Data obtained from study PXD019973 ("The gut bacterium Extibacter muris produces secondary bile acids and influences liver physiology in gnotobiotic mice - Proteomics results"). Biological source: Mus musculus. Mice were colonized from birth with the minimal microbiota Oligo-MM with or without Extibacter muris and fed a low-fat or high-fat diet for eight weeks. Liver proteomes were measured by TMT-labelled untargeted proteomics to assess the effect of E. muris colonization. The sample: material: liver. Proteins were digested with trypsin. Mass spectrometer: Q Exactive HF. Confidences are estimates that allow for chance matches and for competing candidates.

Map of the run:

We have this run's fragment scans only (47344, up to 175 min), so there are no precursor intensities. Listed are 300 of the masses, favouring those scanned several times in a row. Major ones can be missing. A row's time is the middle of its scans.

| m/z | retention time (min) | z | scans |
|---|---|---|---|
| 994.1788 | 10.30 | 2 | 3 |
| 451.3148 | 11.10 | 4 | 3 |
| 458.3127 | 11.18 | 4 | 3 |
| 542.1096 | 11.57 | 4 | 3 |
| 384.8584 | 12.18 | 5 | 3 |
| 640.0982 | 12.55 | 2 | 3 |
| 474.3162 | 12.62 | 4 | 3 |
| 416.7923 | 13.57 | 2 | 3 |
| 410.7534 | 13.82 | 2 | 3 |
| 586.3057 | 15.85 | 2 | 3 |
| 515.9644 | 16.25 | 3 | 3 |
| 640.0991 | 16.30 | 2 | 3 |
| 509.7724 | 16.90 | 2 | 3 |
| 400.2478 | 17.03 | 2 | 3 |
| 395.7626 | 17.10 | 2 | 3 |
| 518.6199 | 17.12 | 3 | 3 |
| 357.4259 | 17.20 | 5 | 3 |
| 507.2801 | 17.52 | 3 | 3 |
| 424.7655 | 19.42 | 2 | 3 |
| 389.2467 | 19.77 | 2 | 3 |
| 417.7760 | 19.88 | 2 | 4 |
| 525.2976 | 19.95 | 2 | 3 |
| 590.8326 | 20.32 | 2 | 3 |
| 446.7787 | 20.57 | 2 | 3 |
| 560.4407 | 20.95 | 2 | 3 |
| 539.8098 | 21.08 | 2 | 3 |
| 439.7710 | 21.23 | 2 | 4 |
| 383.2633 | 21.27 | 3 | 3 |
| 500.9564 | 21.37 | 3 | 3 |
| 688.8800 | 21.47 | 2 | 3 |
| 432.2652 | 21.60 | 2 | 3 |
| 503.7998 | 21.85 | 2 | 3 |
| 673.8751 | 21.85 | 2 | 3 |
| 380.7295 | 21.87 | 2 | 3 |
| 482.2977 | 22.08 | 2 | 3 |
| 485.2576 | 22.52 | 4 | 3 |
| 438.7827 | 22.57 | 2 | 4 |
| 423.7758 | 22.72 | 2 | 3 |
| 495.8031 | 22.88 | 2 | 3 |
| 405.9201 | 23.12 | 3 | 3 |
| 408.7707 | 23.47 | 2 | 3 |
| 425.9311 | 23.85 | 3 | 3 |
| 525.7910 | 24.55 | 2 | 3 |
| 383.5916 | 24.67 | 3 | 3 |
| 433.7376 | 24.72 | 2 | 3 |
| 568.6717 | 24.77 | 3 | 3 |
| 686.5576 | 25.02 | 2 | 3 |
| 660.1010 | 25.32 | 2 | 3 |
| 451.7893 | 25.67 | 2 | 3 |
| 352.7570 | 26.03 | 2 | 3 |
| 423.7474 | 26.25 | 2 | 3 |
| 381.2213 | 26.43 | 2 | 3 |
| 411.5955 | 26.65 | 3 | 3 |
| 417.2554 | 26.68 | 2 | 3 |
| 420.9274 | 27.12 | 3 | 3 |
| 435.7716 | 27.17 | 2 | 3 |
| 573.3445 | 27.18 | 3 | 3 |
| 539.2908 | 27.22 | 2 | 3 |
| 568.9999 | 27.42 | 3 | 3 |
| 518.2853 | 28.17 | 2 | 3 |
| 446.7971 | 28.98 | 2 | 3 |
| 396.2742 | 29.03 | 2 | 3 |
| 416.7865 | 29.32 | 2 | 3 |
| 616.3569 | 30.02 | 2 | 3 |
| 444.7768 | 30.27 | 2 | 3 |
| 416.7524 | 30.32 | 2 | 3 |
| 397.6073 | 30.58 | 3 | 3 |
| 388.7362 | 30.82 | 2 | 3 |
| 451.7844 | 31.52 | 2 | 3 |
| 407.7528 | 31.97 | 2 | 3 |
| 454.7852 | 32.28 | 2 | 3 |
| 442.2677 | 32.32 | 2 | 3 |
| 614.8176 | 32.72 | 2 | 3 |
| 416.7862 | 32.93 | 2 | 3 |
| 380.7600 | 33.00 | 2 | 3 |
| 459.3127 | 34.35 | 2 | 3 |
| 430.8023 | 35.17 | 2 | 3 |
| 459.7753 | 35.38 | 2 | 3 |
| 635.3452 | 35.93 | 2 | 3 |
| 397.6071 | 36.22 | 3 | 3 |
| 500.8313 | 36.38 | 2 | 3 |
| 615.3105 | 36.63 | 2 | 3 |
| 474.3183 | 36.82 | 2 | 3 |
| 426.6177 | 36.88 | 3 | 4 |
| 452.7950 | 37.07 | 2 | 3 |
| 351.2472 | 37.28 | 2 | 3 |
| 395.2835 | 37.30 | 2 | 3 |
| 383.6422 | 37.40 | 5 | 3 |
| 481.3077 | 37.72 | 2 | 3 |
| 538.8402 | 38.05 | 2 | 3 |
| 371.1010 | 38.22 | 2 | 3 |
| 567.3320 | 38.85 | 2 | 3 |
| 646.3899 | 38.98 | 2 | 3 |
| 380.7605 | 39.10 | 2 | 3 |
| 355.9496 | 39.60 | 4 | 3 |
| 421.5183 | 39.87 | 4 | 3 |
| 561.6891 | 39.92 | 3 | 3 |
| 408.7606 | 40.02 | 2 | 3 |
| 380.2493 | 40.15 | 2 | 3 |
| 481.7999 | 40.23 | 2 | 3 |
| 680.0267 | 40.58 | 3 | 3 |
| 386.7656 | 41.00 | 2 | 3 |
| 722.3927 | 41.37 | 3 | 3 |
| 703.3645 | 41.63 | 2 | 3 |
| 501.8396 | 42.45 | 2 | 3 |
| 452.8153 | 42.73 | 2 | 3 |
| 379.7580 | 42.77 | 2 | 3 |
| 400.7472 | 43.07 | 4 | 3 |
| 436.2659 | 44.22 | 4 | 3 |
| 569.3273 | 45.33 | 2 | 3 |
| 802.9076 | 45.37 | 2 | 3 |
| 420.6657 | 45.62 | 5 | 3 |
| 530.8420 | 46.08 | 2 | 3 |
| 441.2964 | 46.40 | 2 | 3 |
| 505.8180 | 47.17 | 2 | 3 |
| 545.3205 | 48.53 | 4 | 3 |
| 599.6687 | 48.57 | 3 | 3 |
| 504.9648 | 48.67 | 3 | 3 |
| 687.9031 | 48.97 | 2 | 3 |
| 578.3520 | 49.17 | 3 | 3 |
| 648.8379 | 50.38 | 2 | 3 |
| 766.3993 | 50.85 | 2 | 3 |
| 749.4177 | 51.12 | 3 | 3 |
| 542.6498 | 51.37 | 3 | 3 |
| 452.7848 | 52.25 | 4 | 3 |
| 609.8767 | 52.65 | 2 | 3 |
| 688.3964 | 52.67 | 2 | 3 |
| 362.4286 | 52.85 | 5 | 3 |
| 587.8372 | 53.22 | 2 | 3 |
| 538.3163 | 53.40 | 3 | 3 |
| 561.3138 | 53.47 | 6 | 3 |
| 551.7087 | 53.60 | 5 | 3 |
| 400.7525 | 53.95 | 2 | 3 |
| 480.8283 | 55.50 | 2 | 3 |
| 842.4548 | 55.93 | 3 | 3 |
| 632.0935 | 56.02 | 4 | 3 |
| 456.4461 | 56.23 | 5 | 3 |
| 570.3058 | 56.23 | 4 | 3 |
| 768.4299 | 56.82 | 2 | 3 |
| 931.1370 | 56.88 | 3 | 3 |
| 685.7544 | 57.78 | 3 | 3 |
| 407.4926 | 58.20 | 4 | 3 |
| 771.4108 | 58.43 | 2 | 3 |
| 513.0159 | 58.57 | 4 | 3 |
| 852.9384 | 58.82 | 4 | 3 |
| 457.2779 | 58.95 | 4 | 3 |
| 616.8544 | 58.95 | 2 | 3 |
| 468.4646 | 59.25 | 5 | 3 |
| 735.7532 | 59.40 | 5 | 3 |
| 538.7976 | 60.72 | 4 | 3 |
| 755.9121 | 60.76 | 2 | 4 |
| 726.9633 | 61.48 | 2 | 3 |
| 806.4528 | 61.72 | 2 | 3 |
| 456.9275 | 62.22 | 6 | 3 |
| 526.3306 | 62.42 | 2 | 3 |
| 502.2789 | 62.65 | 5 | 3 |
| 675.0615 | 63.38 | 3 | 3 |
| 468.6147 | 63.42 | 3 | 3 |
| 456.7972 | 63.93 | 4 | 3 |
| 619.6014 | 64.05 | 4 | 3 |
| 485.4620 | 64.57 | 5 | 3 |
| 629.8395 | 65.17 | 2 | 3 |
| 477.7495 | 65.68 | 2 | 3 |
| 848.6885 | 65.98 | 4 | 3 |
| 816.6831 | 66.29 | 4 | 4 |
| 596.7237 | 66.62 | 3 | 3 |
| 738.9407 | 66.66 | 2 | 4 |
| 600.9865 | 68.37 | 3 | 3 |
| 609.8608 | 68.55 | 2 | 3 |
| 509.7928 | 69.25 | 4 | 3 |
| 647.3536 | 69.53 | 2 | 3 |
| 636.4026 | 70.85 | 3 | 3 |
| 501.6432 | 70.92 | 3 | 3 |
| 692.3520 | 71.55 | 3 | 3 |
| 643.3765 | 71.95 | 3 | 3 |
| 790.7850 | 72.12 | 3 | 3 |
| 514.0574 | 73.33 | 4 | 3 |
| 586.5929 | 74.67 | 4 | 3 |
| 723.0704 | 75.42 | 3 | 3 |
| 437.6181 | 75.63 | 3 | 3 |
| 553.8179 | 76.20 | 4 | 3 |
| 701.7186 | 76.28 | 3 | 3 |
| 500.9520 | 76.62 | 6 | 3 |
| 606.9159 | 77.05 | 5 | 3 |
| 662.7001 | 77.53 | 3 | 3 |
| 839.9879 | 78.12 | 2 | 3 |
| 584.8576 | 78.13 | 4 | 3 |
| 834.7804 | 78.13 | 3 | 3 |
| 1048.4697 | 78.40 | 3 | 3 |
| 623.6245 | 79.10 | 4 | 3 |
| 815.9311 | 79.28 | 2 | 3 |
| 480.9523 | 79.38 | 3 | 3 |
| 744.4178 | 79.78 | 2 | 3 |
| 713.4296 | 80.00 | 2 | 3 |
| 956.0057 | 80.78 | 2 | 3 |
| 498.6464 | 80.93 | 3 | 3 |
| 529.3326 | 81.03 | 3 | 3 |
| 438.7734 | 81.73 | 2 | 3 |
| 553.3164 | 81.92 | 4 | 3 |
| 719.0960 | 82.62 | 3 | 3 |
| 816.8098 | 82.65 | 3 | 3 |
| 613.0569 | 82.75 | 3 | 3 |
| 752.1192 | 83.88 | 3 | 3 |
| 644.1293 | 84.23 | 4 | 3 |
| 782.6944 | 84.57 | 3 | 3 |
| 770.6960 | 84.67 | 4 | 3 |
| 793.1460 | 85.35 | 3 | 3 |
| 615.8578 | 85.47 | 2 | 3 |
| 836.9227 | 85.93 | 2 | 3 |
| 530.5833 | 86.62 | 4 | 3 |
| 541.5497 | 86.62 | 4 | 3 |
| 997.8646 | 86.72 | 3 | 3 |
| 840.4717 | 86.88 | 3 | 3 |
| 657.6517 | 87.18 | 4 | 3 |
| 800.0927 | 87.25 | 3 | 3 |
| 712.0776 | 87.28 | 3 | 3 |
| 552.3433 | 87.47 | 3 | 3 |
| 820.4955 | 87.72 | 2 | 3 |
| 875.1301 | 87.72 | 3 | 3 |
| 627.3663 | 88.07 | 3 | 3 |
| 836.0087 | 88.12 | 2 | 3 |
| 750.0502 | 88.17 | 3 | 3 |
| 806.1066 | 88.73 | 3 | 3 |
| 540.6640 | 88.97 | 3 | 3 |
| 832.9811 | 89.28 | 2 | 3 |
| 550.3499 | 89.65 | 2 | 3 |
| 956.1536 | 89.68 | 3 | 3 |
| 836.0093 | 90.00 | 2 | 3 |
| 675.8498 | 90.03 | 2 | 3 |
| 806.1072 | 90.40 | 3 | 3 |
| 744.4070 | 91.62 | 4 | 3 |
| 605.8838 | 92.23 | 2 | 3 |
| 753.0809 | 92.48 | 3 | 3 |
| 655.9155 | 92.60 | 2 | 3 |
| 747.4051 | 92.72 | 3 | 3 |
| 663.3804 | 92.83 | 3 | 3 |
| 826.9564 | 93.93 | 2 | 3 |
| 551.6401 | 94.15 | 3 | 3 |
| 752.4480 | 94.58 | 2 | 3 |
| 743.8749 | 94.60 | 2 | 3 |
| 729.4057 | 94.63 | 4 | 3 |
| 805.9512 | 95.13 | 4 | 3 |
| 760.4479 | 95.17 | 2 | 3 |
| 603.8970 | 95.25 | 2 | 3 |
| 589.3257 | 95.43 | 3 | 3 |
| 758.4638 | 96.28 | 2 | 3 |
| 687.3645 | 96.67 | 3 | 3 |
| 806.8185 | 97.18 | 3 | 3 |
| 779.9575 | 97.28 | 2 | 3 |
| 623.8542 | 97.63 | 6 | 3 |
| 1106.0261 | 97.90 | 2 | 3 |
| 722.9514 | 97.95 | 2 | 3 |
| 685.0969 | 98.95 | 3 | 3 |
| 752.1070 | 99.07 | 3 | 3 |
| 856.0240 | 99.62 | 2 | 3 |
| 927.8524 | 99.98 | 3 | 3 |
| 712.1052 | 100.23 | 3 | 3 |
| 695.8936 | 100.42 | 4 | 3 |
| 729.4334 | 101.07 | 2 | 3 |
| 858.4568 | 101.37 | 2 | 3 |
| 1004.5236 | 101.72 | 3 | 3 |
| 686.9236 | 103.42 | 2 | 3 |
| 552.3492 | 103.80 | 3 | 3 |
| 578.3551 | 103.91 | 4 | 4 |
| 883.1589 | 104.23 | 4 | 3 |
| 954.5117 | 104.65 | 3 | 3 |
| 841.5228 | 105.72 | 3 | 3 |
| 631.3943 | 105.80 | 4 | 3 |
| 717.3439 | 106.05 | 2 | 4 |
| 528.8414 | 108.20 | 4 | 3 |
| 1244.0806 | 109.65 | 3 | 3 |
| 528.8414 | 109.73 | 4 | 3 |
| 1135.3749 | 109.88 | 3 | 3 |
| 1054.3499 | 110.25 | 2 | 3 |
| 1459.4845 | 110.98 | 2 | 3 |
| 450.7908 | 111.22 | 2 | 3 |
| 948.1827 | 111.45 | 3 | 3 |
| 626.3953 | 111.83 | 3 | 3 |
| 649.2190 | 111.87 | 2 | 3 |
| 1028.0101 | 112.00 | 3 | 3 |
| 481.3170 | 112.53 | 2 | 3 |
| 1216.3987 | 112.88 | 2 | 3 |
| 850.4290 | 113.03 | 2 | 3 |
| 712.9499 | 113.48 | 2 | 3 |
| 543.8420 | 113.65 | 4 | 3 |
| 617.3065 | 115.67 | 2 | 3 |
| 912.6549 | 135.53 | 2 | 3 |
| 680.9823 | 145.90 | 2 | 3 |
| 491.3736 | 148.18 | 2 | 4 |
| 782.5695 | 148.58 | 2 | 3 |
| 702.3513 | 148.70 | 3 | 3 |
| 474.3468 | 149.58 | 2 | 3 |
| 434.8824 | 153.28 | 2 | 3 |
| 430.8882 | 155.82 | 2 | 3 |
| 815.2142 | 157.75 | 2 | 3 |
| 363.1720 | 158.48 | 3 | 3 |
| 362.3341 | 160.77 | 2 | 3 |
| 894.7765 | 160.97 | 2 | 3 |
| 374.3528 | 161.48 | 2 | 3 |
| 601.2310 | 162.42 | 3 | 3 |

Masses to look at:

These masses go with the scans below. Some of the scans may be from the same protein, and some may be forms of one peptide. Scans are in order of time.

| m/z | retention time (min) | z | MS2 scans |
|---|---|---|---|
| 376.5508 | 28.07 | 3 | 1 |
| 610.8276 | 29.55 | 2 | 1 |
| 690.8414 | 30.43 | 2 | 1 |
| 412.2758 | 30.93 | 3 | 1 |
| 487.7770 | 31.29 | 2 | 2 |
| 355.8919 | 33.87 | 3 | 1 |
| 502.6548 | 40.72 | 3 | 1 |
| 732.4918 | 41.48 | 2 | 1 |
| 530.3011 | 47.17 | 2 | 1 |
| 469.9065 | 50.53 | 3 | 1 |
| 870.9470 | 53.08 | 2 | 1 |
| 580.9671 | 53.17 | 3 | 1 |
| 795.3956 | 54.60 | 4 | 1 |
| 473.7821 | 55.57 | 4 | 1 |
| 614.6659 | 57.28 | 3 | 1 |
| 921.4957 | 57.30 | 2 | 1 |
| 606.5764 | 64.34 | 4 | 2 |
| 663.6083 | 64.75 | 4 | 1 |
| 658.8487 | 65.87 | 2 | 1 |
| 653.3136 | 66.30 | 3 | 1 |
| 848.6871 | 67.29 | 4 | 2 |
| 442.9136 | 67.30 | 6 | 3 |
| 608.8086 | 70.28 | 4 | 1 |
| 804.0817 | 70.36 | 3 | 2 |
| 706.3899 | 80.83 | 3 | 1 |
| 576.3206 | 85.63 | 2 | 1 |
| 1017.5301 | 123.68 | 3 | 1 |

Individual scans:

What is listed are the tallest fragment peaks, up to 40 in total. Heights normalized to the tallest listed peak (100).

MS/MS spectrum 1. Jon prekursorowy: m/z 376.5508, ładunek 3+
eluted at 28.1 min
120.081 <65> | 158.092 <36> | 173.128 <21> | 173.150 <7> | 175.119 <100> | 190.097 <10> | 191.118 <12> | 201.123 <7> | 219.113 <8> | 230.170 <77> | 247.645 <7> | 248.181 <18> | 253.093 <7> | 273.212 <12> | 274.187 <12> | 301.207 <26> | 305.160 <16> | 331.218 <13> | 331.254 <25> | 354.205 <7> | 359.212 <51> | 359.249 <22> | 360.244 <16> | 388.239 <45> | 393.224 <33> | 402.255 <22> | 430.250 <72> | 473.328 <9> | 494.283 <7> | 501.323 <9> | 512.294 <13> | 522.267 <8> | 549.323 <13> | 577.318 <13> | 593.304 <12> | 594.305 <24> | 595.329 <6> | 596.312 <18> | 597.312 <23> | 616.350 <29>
Putative IDs:
1) [TMT6plex]-ASLDHTVR 0.99
From: Peroxisomal bifunctional enzyme (Ehhadh, Q9DBM2)
Fragment matches:
y1 +R: 175.12
y2 +V: 274.19
y4 +HT: 512.29
b1 +[TMT6plex]-A: 301.21
b2 +S: 388.24
b3 +L: 501.32
b4 +D: 616.35
y1-NH3: 158.09
y4-H2O: 494.28
y4-H2O^2: 247.65
y5-H2O^2: 305.16
a1: 273.21
a2: 360.24
a3: 473.33
cleaved tag: 230.17

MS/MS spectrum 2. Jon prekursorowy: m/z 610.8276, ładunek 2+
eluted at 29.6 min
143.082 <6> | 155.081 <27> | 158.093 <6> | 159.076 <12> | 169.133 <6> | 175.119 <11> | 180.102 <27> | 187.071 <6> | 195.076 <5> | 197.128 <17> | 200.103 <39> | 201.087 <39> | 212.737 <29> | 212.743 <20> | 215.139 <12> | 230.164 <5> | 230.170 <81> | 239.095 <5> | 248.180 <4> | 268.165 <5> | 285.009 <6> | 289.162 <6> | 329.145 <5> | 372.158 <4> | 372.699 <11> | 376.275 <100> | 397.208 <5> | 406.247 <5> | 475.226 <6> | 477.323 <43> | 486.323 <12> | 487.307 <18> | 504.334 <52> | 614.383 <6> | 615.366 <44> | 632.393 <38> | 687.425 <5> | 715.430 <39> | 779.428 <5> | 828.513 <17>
Putative IDs:
1) GAAELM[Oxidation]QQK[TMT6plex] 0.99
From: Betaine--homocysteine S-methyltransferase 1 (Bhmt, O35490)
Fragment matches:
y1 +K[TMT6plex]: 376.28
y2 +Q: 504.33
y3 +Q: 632.39
y4 +M[Oxidation]: 779.43
b3 +GAA: 200.10
b4 +E: 329.15
y2-H2O: 486.32
y2-NH3: 487.31
y3-H2O: 614.38
y3-NH3: 615.37
y4-CH4SO: 715.43
y5-CH4SO: 828.51
cleaved tag: 230.17

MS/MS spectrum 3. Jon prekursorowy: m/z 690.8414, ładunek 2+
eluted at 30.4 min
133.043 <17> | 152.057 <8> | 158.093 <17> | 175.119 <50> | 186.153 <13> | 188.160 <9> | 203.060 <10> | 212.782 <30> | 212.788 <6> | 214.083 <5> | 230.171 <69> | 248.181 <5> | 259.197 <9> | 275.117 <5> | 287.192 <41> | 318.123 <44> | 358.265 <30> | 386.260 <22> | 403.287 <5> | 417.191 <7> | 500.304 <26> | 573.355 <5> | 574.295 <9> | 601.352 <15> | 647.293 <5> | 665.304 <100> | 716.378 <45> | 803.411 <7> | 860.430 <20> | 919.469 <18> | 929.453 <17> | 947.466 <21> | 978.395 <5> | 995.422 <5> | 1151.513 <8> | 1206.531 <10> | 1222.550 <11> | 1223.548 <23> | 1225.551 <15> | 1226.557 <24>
Putative IDs:
1) [TMT6plex]-GVNTDSGSVC[Carbamidomethyl]R 0.99
From: Xaa-Pro dipeptidase (Pepd, Q11136)
Fragment matches:
y1 +R: 175.12
y6: 665.30
y9 +NTD: 995.42
b1 +[TMT6plex]-G: 287.19
b2 +V: 386.26
b3 +N: 500.30
b4 +T: 601.35
b5 +D: 716.38
b6 +S: 803.41
b7 +G: 860.43
b8 +S: 947.47
y1-NH3: 158.09
y2-NH3: 318.12
y3-NH3: 417.19
y6-H2O: 647.29
y9-NH3: 978.40
b8-H2O: 929.45
a1: 259.20
a2: 358.27
a4: 573.36
a8: 919.47
imm. C(cam): 133.04
cleaved tag: 230.17

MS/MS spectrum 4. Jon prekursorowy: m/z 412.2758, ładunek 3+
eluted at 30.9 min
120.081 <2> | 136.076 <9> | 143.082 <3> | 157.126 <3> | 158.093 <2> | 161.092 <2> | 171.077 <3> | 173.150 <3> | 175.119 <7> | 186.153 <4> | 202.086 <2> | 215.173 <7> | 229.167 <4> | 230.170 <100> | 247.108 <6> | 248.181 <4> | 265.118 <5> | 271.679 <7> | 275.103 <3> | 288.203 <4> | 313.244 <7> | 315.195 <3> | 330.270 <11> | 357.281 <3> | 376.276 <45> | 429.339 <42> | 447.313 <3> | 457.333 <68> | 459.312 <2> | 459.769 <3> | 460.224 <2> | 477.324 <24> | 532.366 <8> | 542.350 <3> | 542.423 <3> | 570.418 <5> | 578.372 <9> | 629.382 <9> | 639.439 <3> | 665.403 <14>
Putative IDs:
1) K[TMT6plex]VISTTK[TMT6plex] 0.85
2) anything else 0.15
From: 2-iminobutanoate/2-iminopropanoate deaminase (Rida, P52760) (or a close relative)
Fragment matches:
y1 +K[TMT6plex]: 376.28
y2 +T: 477.32
y3 +T: 578.37
y4 +S: 665.40
b2 +K[TMT6plex]V: 457.33
b3 +I: 570.42
y2-H2O: 459.31
b4-H2O: 639.44
a1: 330.27
a2: 429.34
a3: 542.42
cleaved tag: 230.17

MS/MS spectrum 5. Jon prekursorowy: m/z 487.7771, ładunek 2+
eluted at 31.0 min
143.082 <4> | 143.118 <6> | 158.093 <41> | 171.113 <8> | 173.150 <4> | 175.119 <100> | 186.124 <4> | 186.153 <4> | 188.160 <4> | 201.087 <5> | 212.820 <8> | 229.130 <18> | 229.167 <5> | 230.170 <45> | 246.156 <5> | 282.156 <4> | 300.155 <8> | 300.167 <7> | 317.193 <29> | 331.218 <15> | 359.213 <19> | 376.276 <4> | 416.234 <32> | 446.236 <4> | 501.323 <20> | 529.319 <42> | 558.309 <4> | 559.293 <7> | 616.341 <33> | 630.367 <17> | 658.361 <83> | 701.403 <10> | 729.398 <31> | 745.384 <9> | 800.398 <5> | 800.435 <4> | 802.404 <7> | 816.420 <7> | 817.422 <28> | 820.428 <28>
Putative IDs:
1) [TMT6plex]-EGLEAAR 0.95
From: Betaine--homocysteine S-methyltransferase 1 (Bhmt, O35490) (or a close relative)
Fragment matches:
y1 +R: 175.12
y2 +A: 246.16
y3 +A: 317.19
y4 +E: 446.24
y6 +GL: 616.34
b1 +[TMT6plex]-E: 359.21
b2 +G: 416.23
b3 +L: 529.32
b4 +E: 658.36
b5 +A: 729.40
b6 +A: 800.44
y1-NH3: 158.09
y2-NH3: 229.13
y3-NH3: 300.17
a1: 331.22
a3: 501.32
a4: 630.37
a5: 701.40
internal AA: 143.08
internal GL-CO: 143.12
internal GL: 171.11
internal EA: 201.09
internal GLE: 300.16
cleaved tag: 230.17

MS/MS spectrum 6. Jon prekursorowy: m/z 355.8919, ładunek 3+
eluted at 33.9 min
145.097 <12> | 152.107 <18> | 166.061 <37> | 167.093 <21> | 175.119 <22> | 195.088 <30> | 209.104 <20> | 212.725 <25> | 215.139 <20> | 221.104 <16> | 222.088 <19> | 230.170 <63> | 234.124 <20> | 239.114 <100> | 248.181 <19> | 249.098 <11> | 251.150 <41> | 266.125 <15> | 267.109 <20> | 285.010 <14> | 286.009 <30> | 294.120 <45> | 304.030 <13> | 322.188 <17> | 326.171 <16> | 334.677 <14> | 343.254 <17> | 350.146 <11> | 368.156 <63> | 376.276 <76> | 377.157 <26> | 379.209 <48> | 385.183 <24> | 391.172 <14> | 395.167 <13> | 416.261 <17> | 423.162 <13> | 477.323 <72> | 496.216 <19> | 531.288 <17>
Putative IDs:
1) IHAGPITK[TMT6plex] 0.99
From: 26S proteasome regulatory subunit 10B (Psmc6, P62334)
Fragment matches:
y1 +K[TMT6plex]: 376.28
y2 +T: 477.32
b2 +IH: 251.15
b3 +A: 322.19
b4 +G: 379.21
internal HAG: 266.13
cleaved tag: 230.17

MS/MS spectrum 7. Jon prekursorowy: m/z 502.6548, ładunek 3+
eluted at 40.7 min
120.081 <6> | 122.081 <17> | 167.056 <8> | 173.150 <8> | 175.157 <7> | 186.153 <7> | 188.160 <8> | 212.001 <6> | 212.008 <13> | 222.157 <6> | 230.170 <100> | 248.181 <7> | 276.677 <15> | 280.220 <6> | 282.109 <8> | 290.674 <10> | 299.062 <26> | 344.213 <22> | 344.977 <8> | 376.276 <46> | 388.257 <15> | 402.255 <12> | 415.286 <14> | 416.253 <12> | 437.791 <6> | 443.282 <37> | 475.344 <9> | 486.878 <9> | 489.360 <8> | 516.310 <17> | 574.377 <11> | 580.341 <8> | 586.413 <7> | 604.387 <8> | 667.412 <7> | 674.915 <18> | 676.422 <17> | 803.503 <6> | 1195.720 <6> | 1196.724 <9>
Putative IDs:
1) [TMT6plex]-K[TMT6plex]SEVEVK[TMT6plex] 0.95
From: Betaine--homocysteine S-methyltransferase 1 (Bhmt, O35490)
Fragment matches:
y1 +K[TMT6plex]: 376.28
y2 +V: 475.34
y3 +E: 604.39
b3 +[TMT6plex]-K[TMT6plex]SE: 803.50
b3^2: 402.26
b5^2 +VE: 516.31
cleaved tag: 230.17

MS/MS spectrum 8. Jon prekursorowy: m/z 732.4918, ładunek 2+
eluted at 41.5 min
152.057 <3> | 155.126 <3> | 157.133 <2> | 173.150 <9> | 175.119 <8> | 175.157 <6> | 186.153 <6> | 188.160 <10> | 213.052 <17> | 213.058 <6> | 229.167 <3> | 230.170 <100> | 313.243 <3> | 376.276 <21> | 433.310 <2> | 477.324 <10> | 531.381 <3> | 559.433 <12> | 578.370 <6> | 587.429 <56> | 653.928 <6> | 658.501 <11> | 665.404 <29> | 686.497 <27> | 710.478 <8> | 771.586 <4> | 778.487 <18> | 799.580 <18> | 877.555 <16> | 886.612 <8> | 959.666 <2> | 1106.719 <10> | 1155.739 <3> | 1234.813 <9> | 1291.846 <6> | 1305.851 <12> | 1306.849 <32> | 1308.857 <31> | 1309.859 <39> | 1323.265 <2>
Relative to scan 4, this peptide measures about 229.16 Da heavier. Recurring here: that scan's y1, y2, y3 and y4. Shifted by that mass: scan 4's b2 to 686.50, b3 to 799.58.
Putative IDs:
1) [TMT6plex]-K[TMT6plex]VISTTK[TMT6plex] 0.99
From: 2-iminobutanoate/2-iminopropanoate deaminase (Rida, P52760) (or a close relative)
Fragment matches:
y1 +K[TMT6plex]: 376.28
y2 +T: 477.32
y3 +T: 578.37
y4 +S: 665.40
y5 +I: 778.49
y6 +V: 877.56
b1 +[TMT6plex]-K[TMT6plex]: 587.43
b2 +V: 686.50
b3 +I: 799.58
b4 +S: 886.61
a1: 559.43
a2: 658.50
a3: 771.59
cleaved tag: 230.17

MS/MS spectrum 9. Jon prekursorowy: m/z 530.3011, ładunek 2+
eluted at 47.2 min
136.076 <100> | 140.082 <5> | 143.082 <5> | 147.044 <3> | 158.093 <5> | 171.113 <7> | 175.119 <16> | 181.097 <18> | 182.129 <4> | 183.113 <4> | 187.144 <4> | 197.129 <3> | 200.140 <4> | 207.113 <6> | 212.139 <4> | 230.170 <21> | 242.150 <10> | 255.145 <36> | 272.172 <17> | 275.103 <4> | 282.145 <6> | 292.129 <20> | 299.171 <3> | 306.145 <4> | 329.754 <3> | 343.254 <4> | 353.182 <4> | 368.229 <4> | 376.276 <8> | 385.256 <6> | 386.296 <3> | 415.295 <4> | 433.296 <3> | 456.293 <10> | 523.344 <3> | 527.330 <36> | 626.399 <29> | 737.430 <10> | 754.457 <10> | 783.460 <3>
Putative IDs:
1) AAYQVAALPR 0.99
From: 2-iminobutanoate/2-iminopropanoate deaminase (Rida, P52760)
Fragment matches:
y1 +R: 175.12
y2 +P: 272.17
y3 +L: 385.26
y4 +A: 456.29
y5 +A: 527.33
y6 +V: 626.40
y7 +Q: 754.46
b2 +AA: 143.08
b3 +Y: 306.15
y1-NH3: 158.09
y2-NH3: 255.15
y3-NH3: 368.23
y7-NH3: 737.43
internal VA: 171.11
internal VAA: 242.15
internal YQ: 292.13
internal QVA: 299.17
imm. Y: 136.08

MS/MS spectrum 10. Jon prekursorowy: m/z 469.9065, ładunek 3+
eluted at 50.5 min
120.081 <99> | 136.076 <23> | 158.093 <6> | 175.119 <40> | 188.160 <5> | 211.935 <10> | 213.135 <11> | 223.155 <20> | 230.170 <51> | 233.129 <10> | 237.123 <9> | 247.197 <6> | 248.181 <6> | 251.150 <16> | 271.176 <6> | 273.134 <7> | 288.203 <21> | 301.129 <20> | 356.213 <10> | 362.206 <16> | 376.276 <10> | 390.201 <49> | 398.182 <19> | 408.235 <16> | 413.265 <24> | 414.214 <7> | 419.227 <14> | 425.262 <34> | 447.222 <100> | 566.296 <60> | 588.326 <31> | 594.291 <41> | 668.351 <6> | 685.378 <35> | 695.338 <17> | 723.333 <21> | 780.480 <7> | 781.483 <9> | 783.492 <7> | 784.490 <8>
Putative IDs:
1) [TMT6plex]-C[Carbamidomethyl]GFEPYHIR 0.99
From: Betaine--homocysteine S-methyltransferase 1 (Bhmt, O35490) (or a close relative)
Fragment matches:
y1 +R: 175.12
y2 +I: 288.20
y3 +H: 425.26
y3^2: 213.14
y4 +Y: 588.33
y5 +P: 685.38
b1 +[TMT6plex]-C[Carbamidomethyl]: 390.20
b2 +G: 447.22
b3 +F: 594.29
b4 +E: 723.33
y1-NH3: 158.09
y2-NH3: 271.18
y3-NH3: 408.24
y5-NH3: 668.35
a1: 362.21
a2: 419.23
a3: 566.30
a4: 695.34
internal HI-CO: 223.16
internal HI: 251.15
internal YH-CO: 273.13
internal YH: 301.13
internal PYH: 398.18
internal YHI: 414.21
imm. F: 120.08
imm. Y: 136.08
cleaved tag: 230.17

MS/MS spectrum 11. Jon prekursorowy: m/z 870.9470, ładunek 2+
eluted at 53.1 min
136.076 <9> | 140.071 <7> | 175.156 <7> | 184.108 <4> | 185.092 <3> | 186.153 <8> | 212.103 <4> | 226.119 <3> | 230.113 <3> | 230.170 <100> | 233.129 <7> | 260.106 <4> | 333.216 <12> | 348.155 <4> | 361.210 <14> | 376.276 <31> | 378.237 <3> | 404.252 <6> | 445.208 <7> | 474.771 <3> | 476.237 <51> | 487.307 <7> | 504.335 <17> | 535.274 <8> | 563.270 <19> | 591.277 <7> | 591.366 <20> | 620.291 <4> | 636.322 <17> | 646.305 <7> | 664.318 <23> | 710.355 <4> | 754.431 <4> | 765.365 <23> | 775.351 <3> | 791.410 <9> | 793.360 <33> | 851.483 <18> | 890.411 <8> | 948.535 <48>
Putative IDs:
1) [TMT6plex]-MDSTEPPYSQK[TMT6plex] 0.99
From: Elongation factor 1-alpha 1 (Eef1a1, P10126)
Fragment matches:
y1 +K[TMT6plex]: 376.28
y2 +Q: 504.34
y3 +S: 591.37
y4 +Y: 754.43
y5 +P: 851.48
y6 +P: 948.54
y6^2: 474.77
b1 +[TMT6plex]-M: 361.21
b2 +D: 476.24
b3 +S: 563.27
b4 +T: 664.32
b5 +E: 793.36
b6 +P: 890.41
y2-NH3: 487.31
b4-H2O: 646.31
b5-H2O: 775.35
a1: 333.22
a3: 535.27
a4: 636.32
a5: 765.37
internal PYS: 348.16
internal PPYS: 445.21
imm. Y: 136.08
cleaved tag: 230.17

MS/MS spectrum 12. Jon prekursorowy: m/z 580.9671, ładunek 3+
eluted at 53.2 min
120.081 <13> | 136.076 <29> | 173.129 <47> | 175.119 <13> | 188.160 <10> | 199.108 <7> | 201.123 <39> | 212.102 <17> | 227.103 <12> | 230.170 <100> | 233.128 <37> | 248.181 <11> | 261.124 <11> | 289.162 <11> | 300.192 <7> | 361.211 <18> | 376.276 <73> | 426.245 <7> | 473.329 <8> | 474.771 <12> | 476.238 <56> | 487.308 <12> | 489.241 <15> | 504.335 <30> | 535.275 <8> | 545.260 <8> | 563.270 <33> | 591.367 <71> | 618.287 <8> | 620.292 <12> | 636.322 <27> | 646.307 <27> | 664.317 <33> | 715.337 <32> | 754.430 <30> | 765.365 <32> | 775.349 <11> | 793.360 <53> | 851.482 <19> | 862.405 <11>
The same neutral mass as scan 11, in a different charge state and at about the same time. Recurring here: scan 11's b4, b5, y1, y2, y3, y4, y5 and y6^2.
Putative IDs:
1) [TMT6plex]-MDSTEPPYSQK[TMT6plex] 0.99
From: Elongation factor 1-alpha 1 (Eef1a1, P10126)
Fragment matches:
y1 +K[TMT6plex]: 376.28
y2 +Q: 504.34
y3 +S: 591.37
y4 +Y: 754.43
y5 +P: 851.48
y5^2: 426.25
y6^2 +P: 474.77
b1 +[TMT6plex]-M: 361.21
b2 +D: 476.24
b3 +S: 563.27
b4 +T: 664.32
b5 +E: 793.36
y2-NH3: 487.31
b3-H2O: 545.26
b4-H2O: 646.31
b5-H2O: 775.35
a3: 535.28
a4: 636.32
a5: 765.37
internal EP-CO: 199.11
internal EP: 227.10
internal PY-CO: 233.13
internal PY: 261.12
imm. Y: 136.08
cleaved tag: 230.17

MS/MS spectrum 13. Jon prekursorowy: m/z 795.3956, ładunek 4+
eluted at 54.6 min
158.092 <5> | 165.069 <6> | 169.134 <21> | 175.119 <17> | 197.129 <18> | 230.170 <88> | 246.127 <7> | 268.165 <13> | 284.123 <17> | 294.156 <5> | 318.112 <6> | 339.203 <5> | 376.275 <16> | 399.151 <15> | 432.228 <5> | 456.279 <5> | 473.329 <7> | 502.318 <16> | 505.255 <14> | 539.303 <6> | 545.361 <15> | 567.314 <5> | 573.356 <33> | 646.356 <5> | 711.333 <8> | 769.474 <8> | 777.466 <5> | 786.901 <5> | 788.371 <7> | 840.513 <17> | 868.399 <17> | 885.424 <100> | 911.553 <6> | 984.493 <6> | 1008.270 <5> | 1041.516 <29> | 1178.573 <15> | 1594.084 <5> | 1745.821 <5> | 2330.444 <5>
Putative IDs:
1) ASGK[TMT6plex]PVAATM[Oxidation]C[Carbamidomethyl]IGPEGDLHGVPPGEC[Carbamidomethyl]AVR 0.75
2) ASGK[TMT6plex]PVAATMC[Carbamidomethyl]IGP[Oxidation]EGDLHGVPPGEC[Carbamidomethyl]AVR 0.15
Positional isomers that this scan does not fully resolve.
From: Betaine--homocysteine S-methyltransferase 1 (Bhmt, O35490)
Fragment matches, assuming the first:
y1 +R: 175.12
y4 +C[Carbamidomethyl]AV: 505.26
y7 +PGE: 788.37
y8 +P: 885.42
y9 +V: 984.49
y10 +G: 1041.52
y11 +H: 1178.57
b4: 573.36
b6 +PV: 769.47
b7 +A: 840.51
b8 +A: 911.55
b8^2: 456.28
y1-NH3: 158.09
y8-NH3: 868.40
a4: 545.36
internal PV-CO: 169.13
internal PV: 197.13
internal PVA: 268.17
internal GPE: 284.12
internal HGV: 294.16
internal PVAA: 339.20
internal PEGD: 399.15
internal SGK[TMT6plex]: 502.32
cleaved tag: 230.17

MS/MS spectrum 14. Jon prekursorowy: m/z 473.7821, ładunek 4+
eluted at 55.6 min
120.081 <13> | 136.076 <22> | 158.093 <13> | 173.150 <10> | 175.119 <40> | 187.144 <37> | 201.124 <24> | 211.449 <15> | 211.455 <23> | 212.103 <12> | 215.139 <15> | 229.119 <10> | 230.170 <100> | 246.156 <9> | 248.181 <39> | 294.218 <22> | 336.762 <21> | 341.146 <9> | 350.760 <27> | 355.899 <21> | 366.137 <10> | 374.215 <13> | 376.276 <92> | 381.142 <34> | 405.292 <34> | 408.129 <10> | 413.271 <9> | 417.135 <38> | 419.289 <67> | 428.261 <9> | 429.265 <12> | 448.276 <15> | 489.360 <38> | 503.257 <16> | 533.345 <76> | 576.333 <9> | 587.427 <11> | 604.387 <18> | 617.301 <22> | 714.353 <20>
Putative IDs:
1) [TMT6plex]-K[TMT6plex]IHIDLPNEQAR 0.99
From: 26S proteasome regulatory subunit 10B (Psmc6, P62334)
Fragment matches:
y1 +R: 175.12
y2 +A: 246.16
y3 +Q: 374.22
y4 +E: 503.26
y5 +N: 617.30
y6 +P: 714.35
b1 +[TMT6plex]-K[TMT6plex]: 587.43
b1^2: 294.22
b2^2 +I: 350.76
b3^2 +H: 419.29
b5^2 +ID: 533.35
b5^3: 355.90
y1-NH3: 158.09
internal PNE: 341.15
cleaved tag: 230.17

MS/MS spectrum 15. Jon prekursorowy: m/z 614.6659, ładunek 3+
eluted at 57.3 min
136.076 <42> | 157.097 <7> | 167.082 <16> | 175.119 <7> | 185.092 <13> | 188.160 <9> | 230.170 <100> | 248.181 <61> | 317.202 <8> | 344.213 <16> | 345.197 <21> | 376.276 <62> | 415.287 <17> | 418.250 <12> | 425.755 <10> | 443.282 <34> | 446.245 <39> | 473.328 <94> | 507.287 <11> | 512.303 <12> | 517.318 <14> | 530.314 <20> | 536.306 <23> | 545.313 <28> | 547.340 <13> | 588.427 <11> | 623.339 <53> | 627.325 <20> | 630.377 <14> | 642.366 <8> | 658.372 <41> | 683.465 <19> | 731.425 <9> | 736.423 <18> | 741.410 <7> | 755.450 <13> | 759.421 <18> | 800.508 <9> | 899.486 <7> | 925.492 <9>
Putative IDs:
1) [TMT6plex]-GGVSQTPSYLSC[Carbamidomethyl]K[TMT6plex] 0.99
From: Betaine--homocysteine S-methyltransferase 1 (Bhmt, O35490)
Fragment matches:
y1 +K[TMT6plex]: 376.28
y2 +C[Carbamidomethyl]: 536.31
y3 +S: 623.34
y4 +L: 736.42
y5 +Y: 899.49
b2 +[TMT6plex]-GG: 344.21
b3 +V: 443.28
b4 +S: 530.31
b5 +Q: 658.37
b6 +T: 759.42
b4-H2O: 512.30
b6-H2O: 741.41
b8-H2O: 925.49
a3: 415.29
a5: 630.38
a6: 731.43
internal GV: 157.10
internal PS-H2O: 167.08
internal PS: 185.09
imm. Y: 136.08
cleaved tag: 230.17

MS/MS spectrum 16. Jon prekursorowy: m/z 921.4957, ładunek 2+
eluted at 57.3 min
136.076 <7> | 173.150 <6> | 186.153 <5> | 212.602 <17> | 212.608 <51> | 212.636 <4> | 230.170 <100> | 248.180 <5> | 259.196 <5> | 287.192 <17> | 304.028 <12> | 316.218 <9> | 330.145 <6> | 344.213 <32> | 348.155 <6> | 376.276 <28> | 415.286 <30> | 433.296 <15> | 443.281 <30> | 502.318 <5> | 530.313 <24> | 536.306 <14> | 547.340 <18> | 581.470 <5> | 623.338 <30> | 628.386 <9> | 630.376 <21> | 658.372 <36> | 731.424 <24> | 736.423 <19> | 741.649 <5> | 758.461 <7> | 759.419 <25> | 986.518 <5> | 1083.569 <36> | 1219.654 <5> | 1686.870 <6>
The same neutral mass as scan 15, at another charge and at about the same time. The peaks in common include that scan's b3, b4, b5, b6, y1, y2, y3 and y4.
Putative IDs:
1) [TMT6plex]-GGVSQTPSYLSC[Carbamidomethyl]K[TMT6plex] 0.99
From: Betaine--homocysteine S-methyltransferase 1 (Bhmt, O35490)
Fragment matches:
y1 +K[TMT6plex]: 376.28
y2 +C[Carbamidomethyl]: 536.31
y3 +S: 623.34
y4 +L: 736.42
y6 +SY: 986.52
y7 +P: 1083.57
b1 +[TMT6plex]-G: 287.19
b2 +G: 344.21
b3 +V: 443.28
b4 +S: 530.31
b5 +Q: 658.37
b6 +T: 759.42
b10: 1219.65
a1: 259.20
a2: 316.22
a3: 415.29
a4: 502.32
a5: 630.38
a6: 731.42
internal PSY-H2O: 330.15
internal PSY: 348.16
imm. Y: 136.08
cleaved tag: 230.17

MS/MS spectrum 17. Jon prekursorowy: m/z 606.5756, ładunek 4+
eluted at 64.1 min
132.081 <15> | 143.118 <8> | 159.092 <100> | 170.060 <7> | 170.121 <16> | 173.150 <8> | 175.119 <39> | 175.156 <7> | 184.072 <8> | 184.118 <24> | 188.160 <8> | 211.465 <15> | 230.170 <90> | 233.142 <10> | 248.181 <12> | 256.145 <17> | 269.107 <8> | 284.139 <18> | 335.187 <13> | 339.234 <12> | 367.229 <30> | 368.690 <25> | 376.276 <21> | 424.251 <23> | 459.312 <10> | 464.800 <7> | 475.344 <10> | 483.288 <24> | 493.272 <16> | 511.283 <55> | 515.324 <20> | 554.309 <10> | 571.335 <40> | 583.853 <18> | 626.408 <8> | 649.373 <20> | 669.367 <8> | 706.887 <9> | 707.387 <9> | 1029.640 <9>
Putative IDs:
1) [TMT6plex]-HGSWGSGLDMHTK[TMT6plex]PWIR 0.99
From: Betaine--homocysteine S-methyltransferase 1 (Bhmt, O35490)
Fragment matches:
y1 +R: 175.12
y4 +PWI: 571.34
y5^2 +K[TMT6plex]: 464.80
y6 +T: 1029.64
y6^2: 515.32
y7^2 +H: 583.85
y8^2 +M: 649.37
y9^2 +D: 706.89
b1 +[TMT6plex]-H: 367.23
b1^2: 184.12
b2 +G: 424.25
b3 +S: 511.28
b3^2: 256.15
y4-NH3: 554.31
b3-H2O: 493.27
b5-H2O^2: 368.69
a1: 339.23
a3: 483.29
internal MH: 269.11
internal PW: 284.14
internal TK[TMT6plex]: 459.31
imm. W: 159.09
cleaved tag: 230.17
y9^2 13C: 707.39

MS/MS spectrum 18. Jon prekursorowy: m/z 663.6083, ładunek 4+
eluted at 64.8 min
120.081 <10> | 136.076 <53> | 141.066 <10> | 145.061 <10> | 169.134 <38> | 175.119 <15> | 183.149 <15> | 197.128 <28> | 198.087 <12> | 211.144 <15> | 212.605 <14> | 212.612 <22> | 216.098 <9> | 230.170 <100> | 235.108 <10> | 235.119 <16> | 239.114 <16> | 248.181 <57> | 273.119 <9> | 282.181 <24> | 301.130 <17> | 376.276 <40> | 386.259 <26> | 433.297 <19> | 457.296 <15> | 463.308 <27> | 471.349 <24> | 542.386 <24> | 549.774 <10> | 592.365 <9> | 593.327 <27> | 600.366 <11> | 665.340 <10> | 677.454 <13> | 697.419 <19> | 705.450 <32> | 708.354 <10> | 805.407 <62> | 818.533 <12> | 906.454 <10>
Putative IDs:
1) LK[TMT6plex]AYLMSQPLAYHTPDC[Carbamidomethyl]GK[TMT6plex] 0.99
From: Betaine--homocysteine S-methyltransferase 1 (Bhmt, O35490)
Fragment matches:
y1 +K[TMT6plex]: 376.28
y2 +G: 433.30
y3 +C[Carbamidomethyl]: 593.33
y4 +D: 708.35
y5 +P: 805.41
y6 +T: 906.45
b2 +LK[TMT6plex]: 471.35
b3 +A: 542.39
b4 +Y: 705.45
b5 +L: 818.53
a4: 677.45
internal PLA: 282.18
internal K[TMT6plex]AY: 592.37
imm. Y: 136.08
cleaved tag: 230.17

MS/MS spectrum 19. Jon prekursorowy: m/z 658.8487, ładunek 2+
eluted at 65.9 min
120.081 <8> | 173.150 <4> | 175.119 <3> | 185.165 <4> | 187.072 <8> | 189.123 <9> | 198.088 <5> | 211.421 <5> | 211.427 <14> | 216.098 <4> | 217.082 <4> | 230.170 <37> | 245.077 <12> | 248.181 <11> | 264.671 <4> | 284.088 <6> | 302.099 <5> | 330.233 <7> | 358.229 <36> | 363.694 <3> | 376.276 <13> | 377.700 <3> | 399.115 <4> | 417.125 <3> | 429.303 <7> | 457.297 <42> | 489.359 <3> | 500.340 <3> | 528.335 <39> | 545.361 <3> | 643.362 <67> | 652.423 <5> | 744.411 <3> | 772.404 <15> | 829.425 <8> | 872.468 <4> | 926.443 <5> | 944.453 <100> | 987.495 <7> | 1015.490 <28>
Putative IDs:
1) [TMT6plex]-QVADEGDALVA 0.99
From: Betaine--homocysteine S-methyltransferase 1 (Bhmt, O35490)
Fragment matches:
y2 +VA: 189.12
b1 +[TMT6plex]-Q: 358.23
b2 +V: 457.30
b3 +A: 528.34
b4 +D: 643.36
b5 +E: 772.40
b6 +G: 829.43
b7 +D: 944.45
b8 +A: 1015.49
b7-H2O: 926.44
a1: 330.23
a2: 429.30
a3: 500.34
a5: 744.41
a8: 987.50
internal AD: 187.07
internal DE-CO: 217.08
internal DE: 245.08
internal DEG-H2O: 284.09
internal DEG: 302.10
internal DEGD: 417.13
cleaved tag: 230.17

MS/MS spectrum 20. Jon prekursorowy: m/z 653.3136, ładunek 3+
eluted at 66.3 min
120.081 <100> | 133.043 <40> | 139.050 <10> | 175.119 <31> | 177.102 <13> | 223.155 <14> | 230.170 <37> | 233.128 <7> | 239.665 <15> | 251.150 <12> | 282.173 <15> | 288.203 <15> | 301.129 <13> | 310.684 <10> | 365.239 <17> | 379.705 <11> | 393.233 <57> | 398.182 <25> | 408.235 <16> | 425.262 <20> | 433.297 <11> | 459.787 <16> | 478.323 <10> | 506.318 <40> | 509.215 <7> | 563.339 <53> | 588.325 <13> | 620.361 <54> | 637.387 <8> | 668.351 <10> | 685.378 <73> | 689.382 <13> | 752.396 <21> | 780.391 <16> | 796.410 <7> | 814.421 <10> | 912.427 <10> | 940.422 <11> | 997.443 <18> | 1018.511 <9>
Compared with scan 10, the neutral mass is about 550.22 Da heavier. Recurring here: that scan's y1, y2, y3, y4 and y5. Shifted by that mass: scan 10's b1 to 940.42 (b6 here), b2 to 997.44 (b7 here).
Putative IDs:
1) [TMT6plex]-YIGGC[Carbamidomethyl]C[Carbamidomethyl]GFEPYHIR 0.99
From: Betaine--homocysteine S-methyltransferase 1 (Bhmt, O35490) (or a close relative)
Fragment matches:
y1 +R: 175.12
y2 +I: 288.20
y3 +H: 425.26
y4 +Y: 588.33
y5 +P: 685.38
y6 +E: 814.42
y8 +GF: 1018.51
b1 +[TMT6plex]-Y: 393.23
b2 +I: 506.32
b3 +G: 563.34
b4 +G: 620.36
b5 +C[Carbamidomethyl]: 780.39
b6 +C[Carbamidomethyl]: 940.42
b7 +G: 997.44
y3-NH3: 408.24
y5-NH3: 668.35
y6-H2O: 796.41
a1: 365.24
a2: 478.32
a5: 752.40
a6: 912.43
internal HI-CO: 223.16
internal HI: 251.15
internal YH: 301.13
internal PYH: 398.18
imm. F: 120.08
imm. C(cam): 133.04
cleaved tag: 230.17

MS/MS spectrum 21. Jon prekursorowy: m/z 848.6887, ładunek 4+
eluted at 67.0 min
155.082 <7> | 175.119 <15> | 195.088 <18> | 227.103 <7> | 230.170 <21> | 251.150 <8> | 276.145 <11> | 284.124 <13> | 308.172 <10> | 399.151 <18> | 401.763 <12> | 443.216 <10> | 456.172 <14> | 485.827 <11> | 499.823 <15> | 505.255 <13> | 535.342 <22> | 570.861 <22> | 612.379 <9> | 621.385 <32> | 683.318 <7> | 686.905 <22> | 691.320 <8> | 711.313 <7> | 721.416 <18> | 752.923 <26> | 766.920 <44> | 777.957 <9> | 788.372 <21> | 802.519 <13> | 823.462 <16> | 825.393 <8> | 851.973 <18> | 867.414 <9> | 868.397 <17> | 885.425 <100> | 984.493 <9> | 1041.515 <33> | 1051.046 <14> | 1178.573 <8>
Putative IDs:
1) [TMT6plex]-ASGK[TMT6plex]PVAATMC[Carbamidomethyl]IGPEGDLHGVPPGEC[Carbamidomethyl]AVR 0.99
From: Betaine--homocysteine S-methyltransferase 1 (Bhmt, O35490)
Fragment matches:
y1 +R: 175.12
y4 +C[Carbamidomethyl]AV: 505.26
y6 +GE: 691.32
y7 +P: 788.37
y8 +P: 885.43
y8^2: 443.22
y9 +V: 984.49
y10 +G: 1041.52
y11 +H: 1178.57
b4: 802.52
b4^2: 401.76
b6^2 +PV: 499.82
b7^2 +A: 535.34
b8^2 +A: 570.86
b9^2 +T: 621.39
b10^2 +M: 686.91
b11^2 +C[Carbamidomethyl]: 766.92
b12^2 +I: 823.46
b13^2 +G: 851.97
b17^2: 1051.05
y8-H2O: 867.41
y8-NH3: 868.40
b9-H2O^2: 612.38
internal GP: 155.08
internal HG: 195.09
internal PE: 227.10
internal LH: 251.15
internal GPE: 284.12
internal LHG: 308.17
internal PEGD: 399.15
cleaved tag: 230.17

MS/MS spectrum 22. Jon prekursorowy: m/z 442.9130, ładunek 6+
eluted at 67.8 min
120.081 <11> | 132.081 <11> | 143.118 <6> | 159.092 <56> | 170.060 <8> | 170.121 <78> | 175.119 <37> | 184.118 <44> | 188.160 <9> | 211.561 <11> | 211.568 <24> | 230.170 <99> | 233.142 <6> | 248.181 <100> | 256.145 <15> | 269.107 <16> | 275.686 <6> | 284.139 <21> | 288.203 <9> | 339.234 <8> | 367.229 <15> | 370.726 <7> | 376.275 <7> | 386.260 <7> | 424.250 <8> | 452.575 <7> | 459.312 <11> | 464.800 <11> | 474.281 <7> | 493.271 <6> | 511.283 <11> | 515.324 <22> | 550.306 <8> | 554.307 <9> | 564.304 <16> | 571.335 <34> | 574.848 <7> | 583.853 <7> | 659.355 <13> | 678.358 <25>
Putative IDs: no reliable match

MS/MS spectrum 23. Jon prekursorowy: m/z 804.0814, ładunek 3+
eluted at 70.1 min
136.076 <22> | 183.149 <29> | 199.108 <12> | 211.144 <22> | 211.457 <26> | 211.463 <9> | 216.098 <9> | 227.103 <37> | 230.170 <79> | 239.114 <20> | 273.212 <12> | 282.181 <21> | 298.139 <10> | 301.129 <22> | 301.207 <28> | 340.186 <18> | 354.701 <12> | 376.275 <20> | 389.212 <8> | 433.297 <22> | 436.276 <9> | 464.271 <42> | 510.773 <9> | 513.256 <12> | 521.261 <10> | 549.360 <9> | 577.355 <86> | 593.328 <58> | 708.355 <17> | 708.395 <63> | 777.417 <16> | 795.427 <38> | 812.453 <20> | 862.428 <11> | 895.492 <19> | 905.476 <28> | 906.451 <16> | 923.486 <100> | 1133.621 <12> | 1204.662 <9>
Against scan 18, this peptide measures about 241.18 Da lighter. The peaks in common include that scan's y1, y2, y3, y4 and y6. Shifted by that mass: that scan's b3 to 301.21 (b1 here), b4 to 464.27 (b2 here), b5 to 577.36 (b3 here).
Putative IDs:
1) [TMT6plex]-AYLMSQPLAYHTPDC[Carbamidomethyl]GK[TMT6plex] 0.99
From: Betaine--homocysteine S-methyltransferase 1 (Bhmt, O35490)
Fragment matches:
y1 +K[TMT6plex]: 376.28
y2 +G: 433.30
y3 +C[Carbamidomethyl]: 593.33
y4 +D: 708.36
y6 +TP: 906.45
b1 +[TMT6plex]-A: 301.21
b2 +Y: 464.27
b3 +L: 577.36
b4 +M: 708.40
b5 +S: 795.43
b6 +Q: 923.49
b8 +PL: 1133.62
b9 +A: 1204.66
y7-H2O^2: 513.26
b5-H2O: 777.42
b6-H2O: 905.48
a1: 273.21
a2: 436.28
a3: 549.36
a6: 895.49
internal PL-CO: 183.15
internal TP: 199.11
internal PL: 211.14
internal SQ: 216.10
internal HT: 239.11
internal PLA: 282.18
internal YH: 301.13
imm. Y: 136.08
cleaved tag: 230.17

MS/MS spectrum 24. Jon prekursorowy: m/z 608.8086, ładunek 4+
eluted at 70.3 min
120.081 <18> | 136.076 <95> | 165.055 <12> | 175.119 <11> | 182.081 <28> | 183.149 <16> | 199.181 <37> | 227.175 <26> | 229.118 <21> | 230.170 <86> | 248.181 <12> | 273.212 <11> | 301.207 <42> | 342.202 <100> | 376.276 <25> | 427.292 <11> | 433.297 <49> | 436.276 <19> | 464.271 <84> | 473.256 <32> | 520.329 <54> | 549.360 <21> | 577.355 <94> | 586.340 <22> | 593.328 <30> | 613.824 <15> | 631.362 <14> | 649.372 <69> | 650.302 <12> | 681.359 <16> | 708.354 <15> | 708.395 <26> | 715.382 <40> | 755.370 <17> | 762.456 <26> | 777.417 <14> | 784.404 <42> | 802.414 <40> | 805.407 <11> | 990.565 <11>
Putative IDs: none found

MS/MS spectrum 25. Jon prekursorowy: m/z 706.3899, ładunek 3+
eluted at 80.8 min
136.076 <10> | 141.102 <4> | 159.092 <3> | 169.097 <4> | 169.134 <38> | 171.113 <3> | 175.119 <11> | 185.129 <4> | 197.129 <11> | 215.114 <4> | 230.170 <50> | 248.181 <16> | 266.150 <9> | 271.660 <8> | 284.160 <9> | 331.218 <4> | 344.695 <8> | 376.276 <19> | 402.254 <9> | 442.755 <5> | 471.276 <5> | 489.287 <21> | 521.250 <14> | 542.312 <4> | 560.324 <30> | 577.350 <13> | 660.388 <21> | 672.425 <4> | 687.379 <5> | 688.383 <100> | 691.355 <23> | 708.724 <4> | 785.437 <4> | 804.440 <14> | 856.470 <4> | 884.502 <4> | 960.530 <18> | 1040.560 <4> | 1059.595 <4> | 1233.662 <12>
Putative IDs:
1) [TMT6plex]-TASAQPVSSVGVLGLGTMGR 0.99
From: Peroxisomal bifunctional enzyme (Ehhadh, Q9DBM2)
Fragment matches:
y1 +R: 175.12
y5: 521.25
y7 +GL: 691.36
y8 +L: 804.44
y10 +GV: 960.53
y11 +V: 1059.60
y13 +SS: 1233.66
b1 +[TMT6plex]-T: 331.22
b2 +A: 402.25
b3 +S: 489.29
b4 +A: 560.32
b5 +Q: 688.38
b6 +P: 785.44
b7 +V: 884.50
y2-NH3: 215.11
b3-H2O: 471.28
b4-H2O: 542.31
b9-H2O: 1040.56
a5: 660.39
internal PV-CO: 169.13
internal LG: 171.11
internal PV: 197.13
internal PVS-H2O: 266.15
internal PVS: 284.16
cleaved tag: 230.17

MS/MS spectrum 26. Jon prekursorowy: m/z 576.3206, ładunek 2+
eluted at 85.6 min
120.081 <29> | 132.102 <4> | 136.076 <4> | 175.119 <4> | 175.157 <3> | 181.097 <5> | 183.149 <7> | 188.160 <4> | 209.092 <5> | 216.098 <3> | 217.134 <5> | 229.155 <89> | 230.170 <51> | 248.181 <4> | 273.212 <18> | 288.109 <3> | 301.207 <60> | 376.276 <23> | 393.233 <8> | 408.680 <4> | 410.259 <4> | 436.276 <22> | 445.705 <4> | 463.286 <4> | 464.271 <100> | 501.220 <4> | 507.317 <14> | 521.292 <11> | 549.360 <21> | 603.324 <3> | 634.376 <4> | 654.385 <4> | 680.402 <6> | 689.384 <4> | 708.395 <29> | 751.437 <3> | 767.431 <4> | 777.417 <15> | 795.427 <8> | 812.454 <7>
Against scan 23, this peptide measures about 1258.60 Da lighter. Shared peaks include that scan's b1, b2, b4 and b5.
Putative IDs:
1) [TMT6plex]-AYLMSQPL 0.99
From: Betaine--homocysteine S-methyltransferase 1 (Bhmt, O35490)
Fragment matches:
y1 +L: 132.10
y2 +P: 229.16
b1 +[TMT6plex]-A: 301.21
b2 +Y: 464.27
b4 +LM: 708.40
b5 +S: 795.43
b5-H2O: 777.42
a1: 273.21
a2: 436.28
a3: 549.36
a4: 680.40
a5: 767.43
internal SQ: 216.10
imm. Y: 136.08
cleaved tag: 230.17

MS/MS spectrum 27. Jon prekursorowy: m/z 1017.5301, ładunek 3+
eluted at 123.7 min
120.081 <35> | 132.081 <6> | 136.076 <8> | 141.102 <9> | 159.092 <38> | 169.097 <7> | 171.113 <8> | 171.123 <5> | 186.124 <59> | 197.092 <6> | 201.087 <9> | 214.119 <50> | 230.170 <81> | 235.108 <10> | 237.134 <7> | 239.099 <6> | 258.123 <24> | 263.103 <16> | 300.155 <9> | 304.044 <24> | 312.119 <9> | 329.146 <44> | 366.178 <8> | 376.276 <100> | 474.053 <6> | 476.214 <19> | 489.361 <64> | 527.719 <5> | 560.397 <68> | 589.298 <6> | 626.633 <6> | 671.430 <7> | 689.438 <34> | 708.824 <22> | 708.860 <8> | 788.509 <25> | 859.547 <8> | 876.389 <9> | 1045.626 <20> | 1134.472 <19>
Putative IDs:
1) NVDFLIAEYFEHVEEAVWAVEALK[TMT6plex] 0.90
From: Betaine--homocysteine S-methyltransferase 1 (Bhmt, O35490)
Fragment matches:
y1 +K[TMT6plex]: 376.28
y2 +L: 489.36
y3 +A: 560.40
y4 +E: 689.44
y5 +V: 788.51
y6 +A: 859.55
y7 +W: 1045.63
b2 +NV: 214.12
b3 +D: 329.15
b4 +F: 476.21
b5 +L: 589.30
y4-H2O: 671.43
b2-NH3: 197.09
b3-NH3: 312.12
a2: 186.12
internal AV: 171.11
internal AE: 201.09
internal DF-CO: 235.11
internal HV: 237.13
internal WA: 258.12
internal DF: 263.10
internal EAV: 300.16
internal EHV: 366.18
imm. F: 120.08
imm. Y: 136.08
imm. W: 159.09
cleaved tag: 230.17

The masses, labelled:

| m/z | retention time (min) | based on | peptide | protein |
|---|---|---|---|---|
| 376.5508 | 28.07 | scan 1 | [TMT6plex]-ASLDHTVR | Ehhadh |
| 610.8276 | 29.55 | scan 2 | GAAELM[Oxidation]QQK[TMT6plex] | Bhmt |
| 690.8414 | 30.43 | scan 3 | [TMT6plex]-GVNTDSGSVC[Carbamidomethyl]R | Pepd |
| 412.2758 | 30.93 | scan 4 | K[TMT6plex]VISTTK[TMT6plex] | Rida (or a close relative) |
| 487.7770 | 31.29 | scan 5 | [TMT6plex]-EGLEAAR | Bhmt (or a close relative) |
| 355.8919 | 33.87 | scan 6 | IHAGPITK[TMT6plex] | Psmc6 |
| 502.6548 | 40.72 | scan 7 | [TMT6plex]-K[TMT6plex]SEVEVK[TMT6plex] | Bhmt |
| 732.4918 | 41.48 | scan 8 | [TMT6plex]-K[TMT6plex]VISTTK[TMT6plex] | Rida (or a close relative) |
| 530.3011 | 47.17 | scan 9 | AAYQVAALPR | Rida |
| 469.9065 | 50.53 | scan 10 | [TMT6plex]-C[Carbamidomethyl]GFEPYHIR | Bhmt (or a close relative) |
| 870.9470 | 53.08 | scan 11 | [TMT6plex]-MDSTEPPYSQK[TMT6plex] | Eef1a1 |
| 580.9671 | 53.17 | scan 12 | [TMT6plex]-MDSTEPPYSQK[TMT6plex] | Eef1a1 |
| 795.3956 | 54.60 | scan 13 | ASGK[TMT6plex]PVAATM[Oxidation]C[Carbamidomethyl]IGPEGDLHGVPPGEC[Carbamidomethyl]AVR (site uncertain) | Bhmt |
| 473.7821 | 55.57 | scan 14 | [TMT6plex]-K[TMT6plex]IHIDLPNEQAR | Psmc6 |
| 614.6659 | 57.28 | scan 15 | [TMT6plex]-GGVSQTPSYLSC[Carbamidomethyl]K[TMT6plex] | Bhmt |
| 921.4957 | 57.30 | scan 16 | [TMT6plex]-GGVSQTPSYLSC[Carbamidomethyl]K[TMT6plex] | Bhmt |
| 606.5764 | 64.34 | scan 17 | [TMT6plex]-HGSWGSGLDMHTK[TMT6plex]PWIR | Bhmt |
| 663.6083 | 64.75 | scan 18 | LK[TMT6plex]AYLMSQPLAYHTPDC[Carbamidomethyl]GK[TMT6plex] | Bhmt |
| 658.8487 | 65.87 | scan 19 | [TMT6plex]-QVADEGDALVA | Bhmt |
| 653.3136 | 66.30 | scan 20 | [TMT6plex]-YIGGC[Carbamidomethyl]C[Carbamidomethyl]GFEPYHIR | Bhmt (or a close relative) |
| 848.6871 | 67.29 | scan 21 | [TMT6plex]-ASGK[TMT6plex]PVAATMC[Carbamidomethyl]IGPEGDLHGVPPGEC[Carbamidomethyl]AVR | Bhmt |
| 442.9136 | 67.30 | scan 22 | unknown | - |
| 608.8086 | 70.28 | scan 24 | unknown | - |
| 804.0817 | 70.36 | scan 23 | [TMT6plex]-AYLMSQPLAYHTPDC[Carbamidomethyl]GK[TMT6plex] | Bhmt |
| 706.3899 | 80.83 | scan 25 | [TMT6plex]-TASAQPVSSVGVLGLGTMGR | Ehhadh |
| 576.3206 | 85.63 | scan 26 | [TMT6plex]-AYLMSQPL | Bhmt |
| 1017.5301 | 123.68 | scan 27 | NVDFLIAEYFEHVEEAVWAVEALK[TMT6plex] | Bhmt |

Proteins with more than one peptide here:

- Scans 1 and 25: 2 peptides of Peroxisomal bifunctional enzyme (Ehhadh, Q9DBM2). These scans cover residues 39-46 and 289-308 of its 718 residues.
- Scans 2, 5, 7, 10, 13, 15, 16, 17, 18, 19, 20, 21, 23, 26 and 27: 13 peptides of Betaine--homocysteine S-methyltransferase 1 (Bhmt, O35490). These scans cover residues 109-138, 152-204, 233-258, 295-308, 328-344 and 378-386 of its 407 residues. 3 of the peptides could also come from a close relative.
- Scans 4, 8 and 9: 2 peptides of 2-iminobutanoate/2-iminopropanoate deaminase (Rida, P52760). These scans cover residues 7-13 and 108-117 of its 135 residues. 1 of the peptides could also come from a close relative.
- Scans 6 and 14: 2 peptides of 26S proteasome regulatory subunit 10B (Psmc6, P62334). These scans cover residues 298-309 and 315-322 of its 389 residues.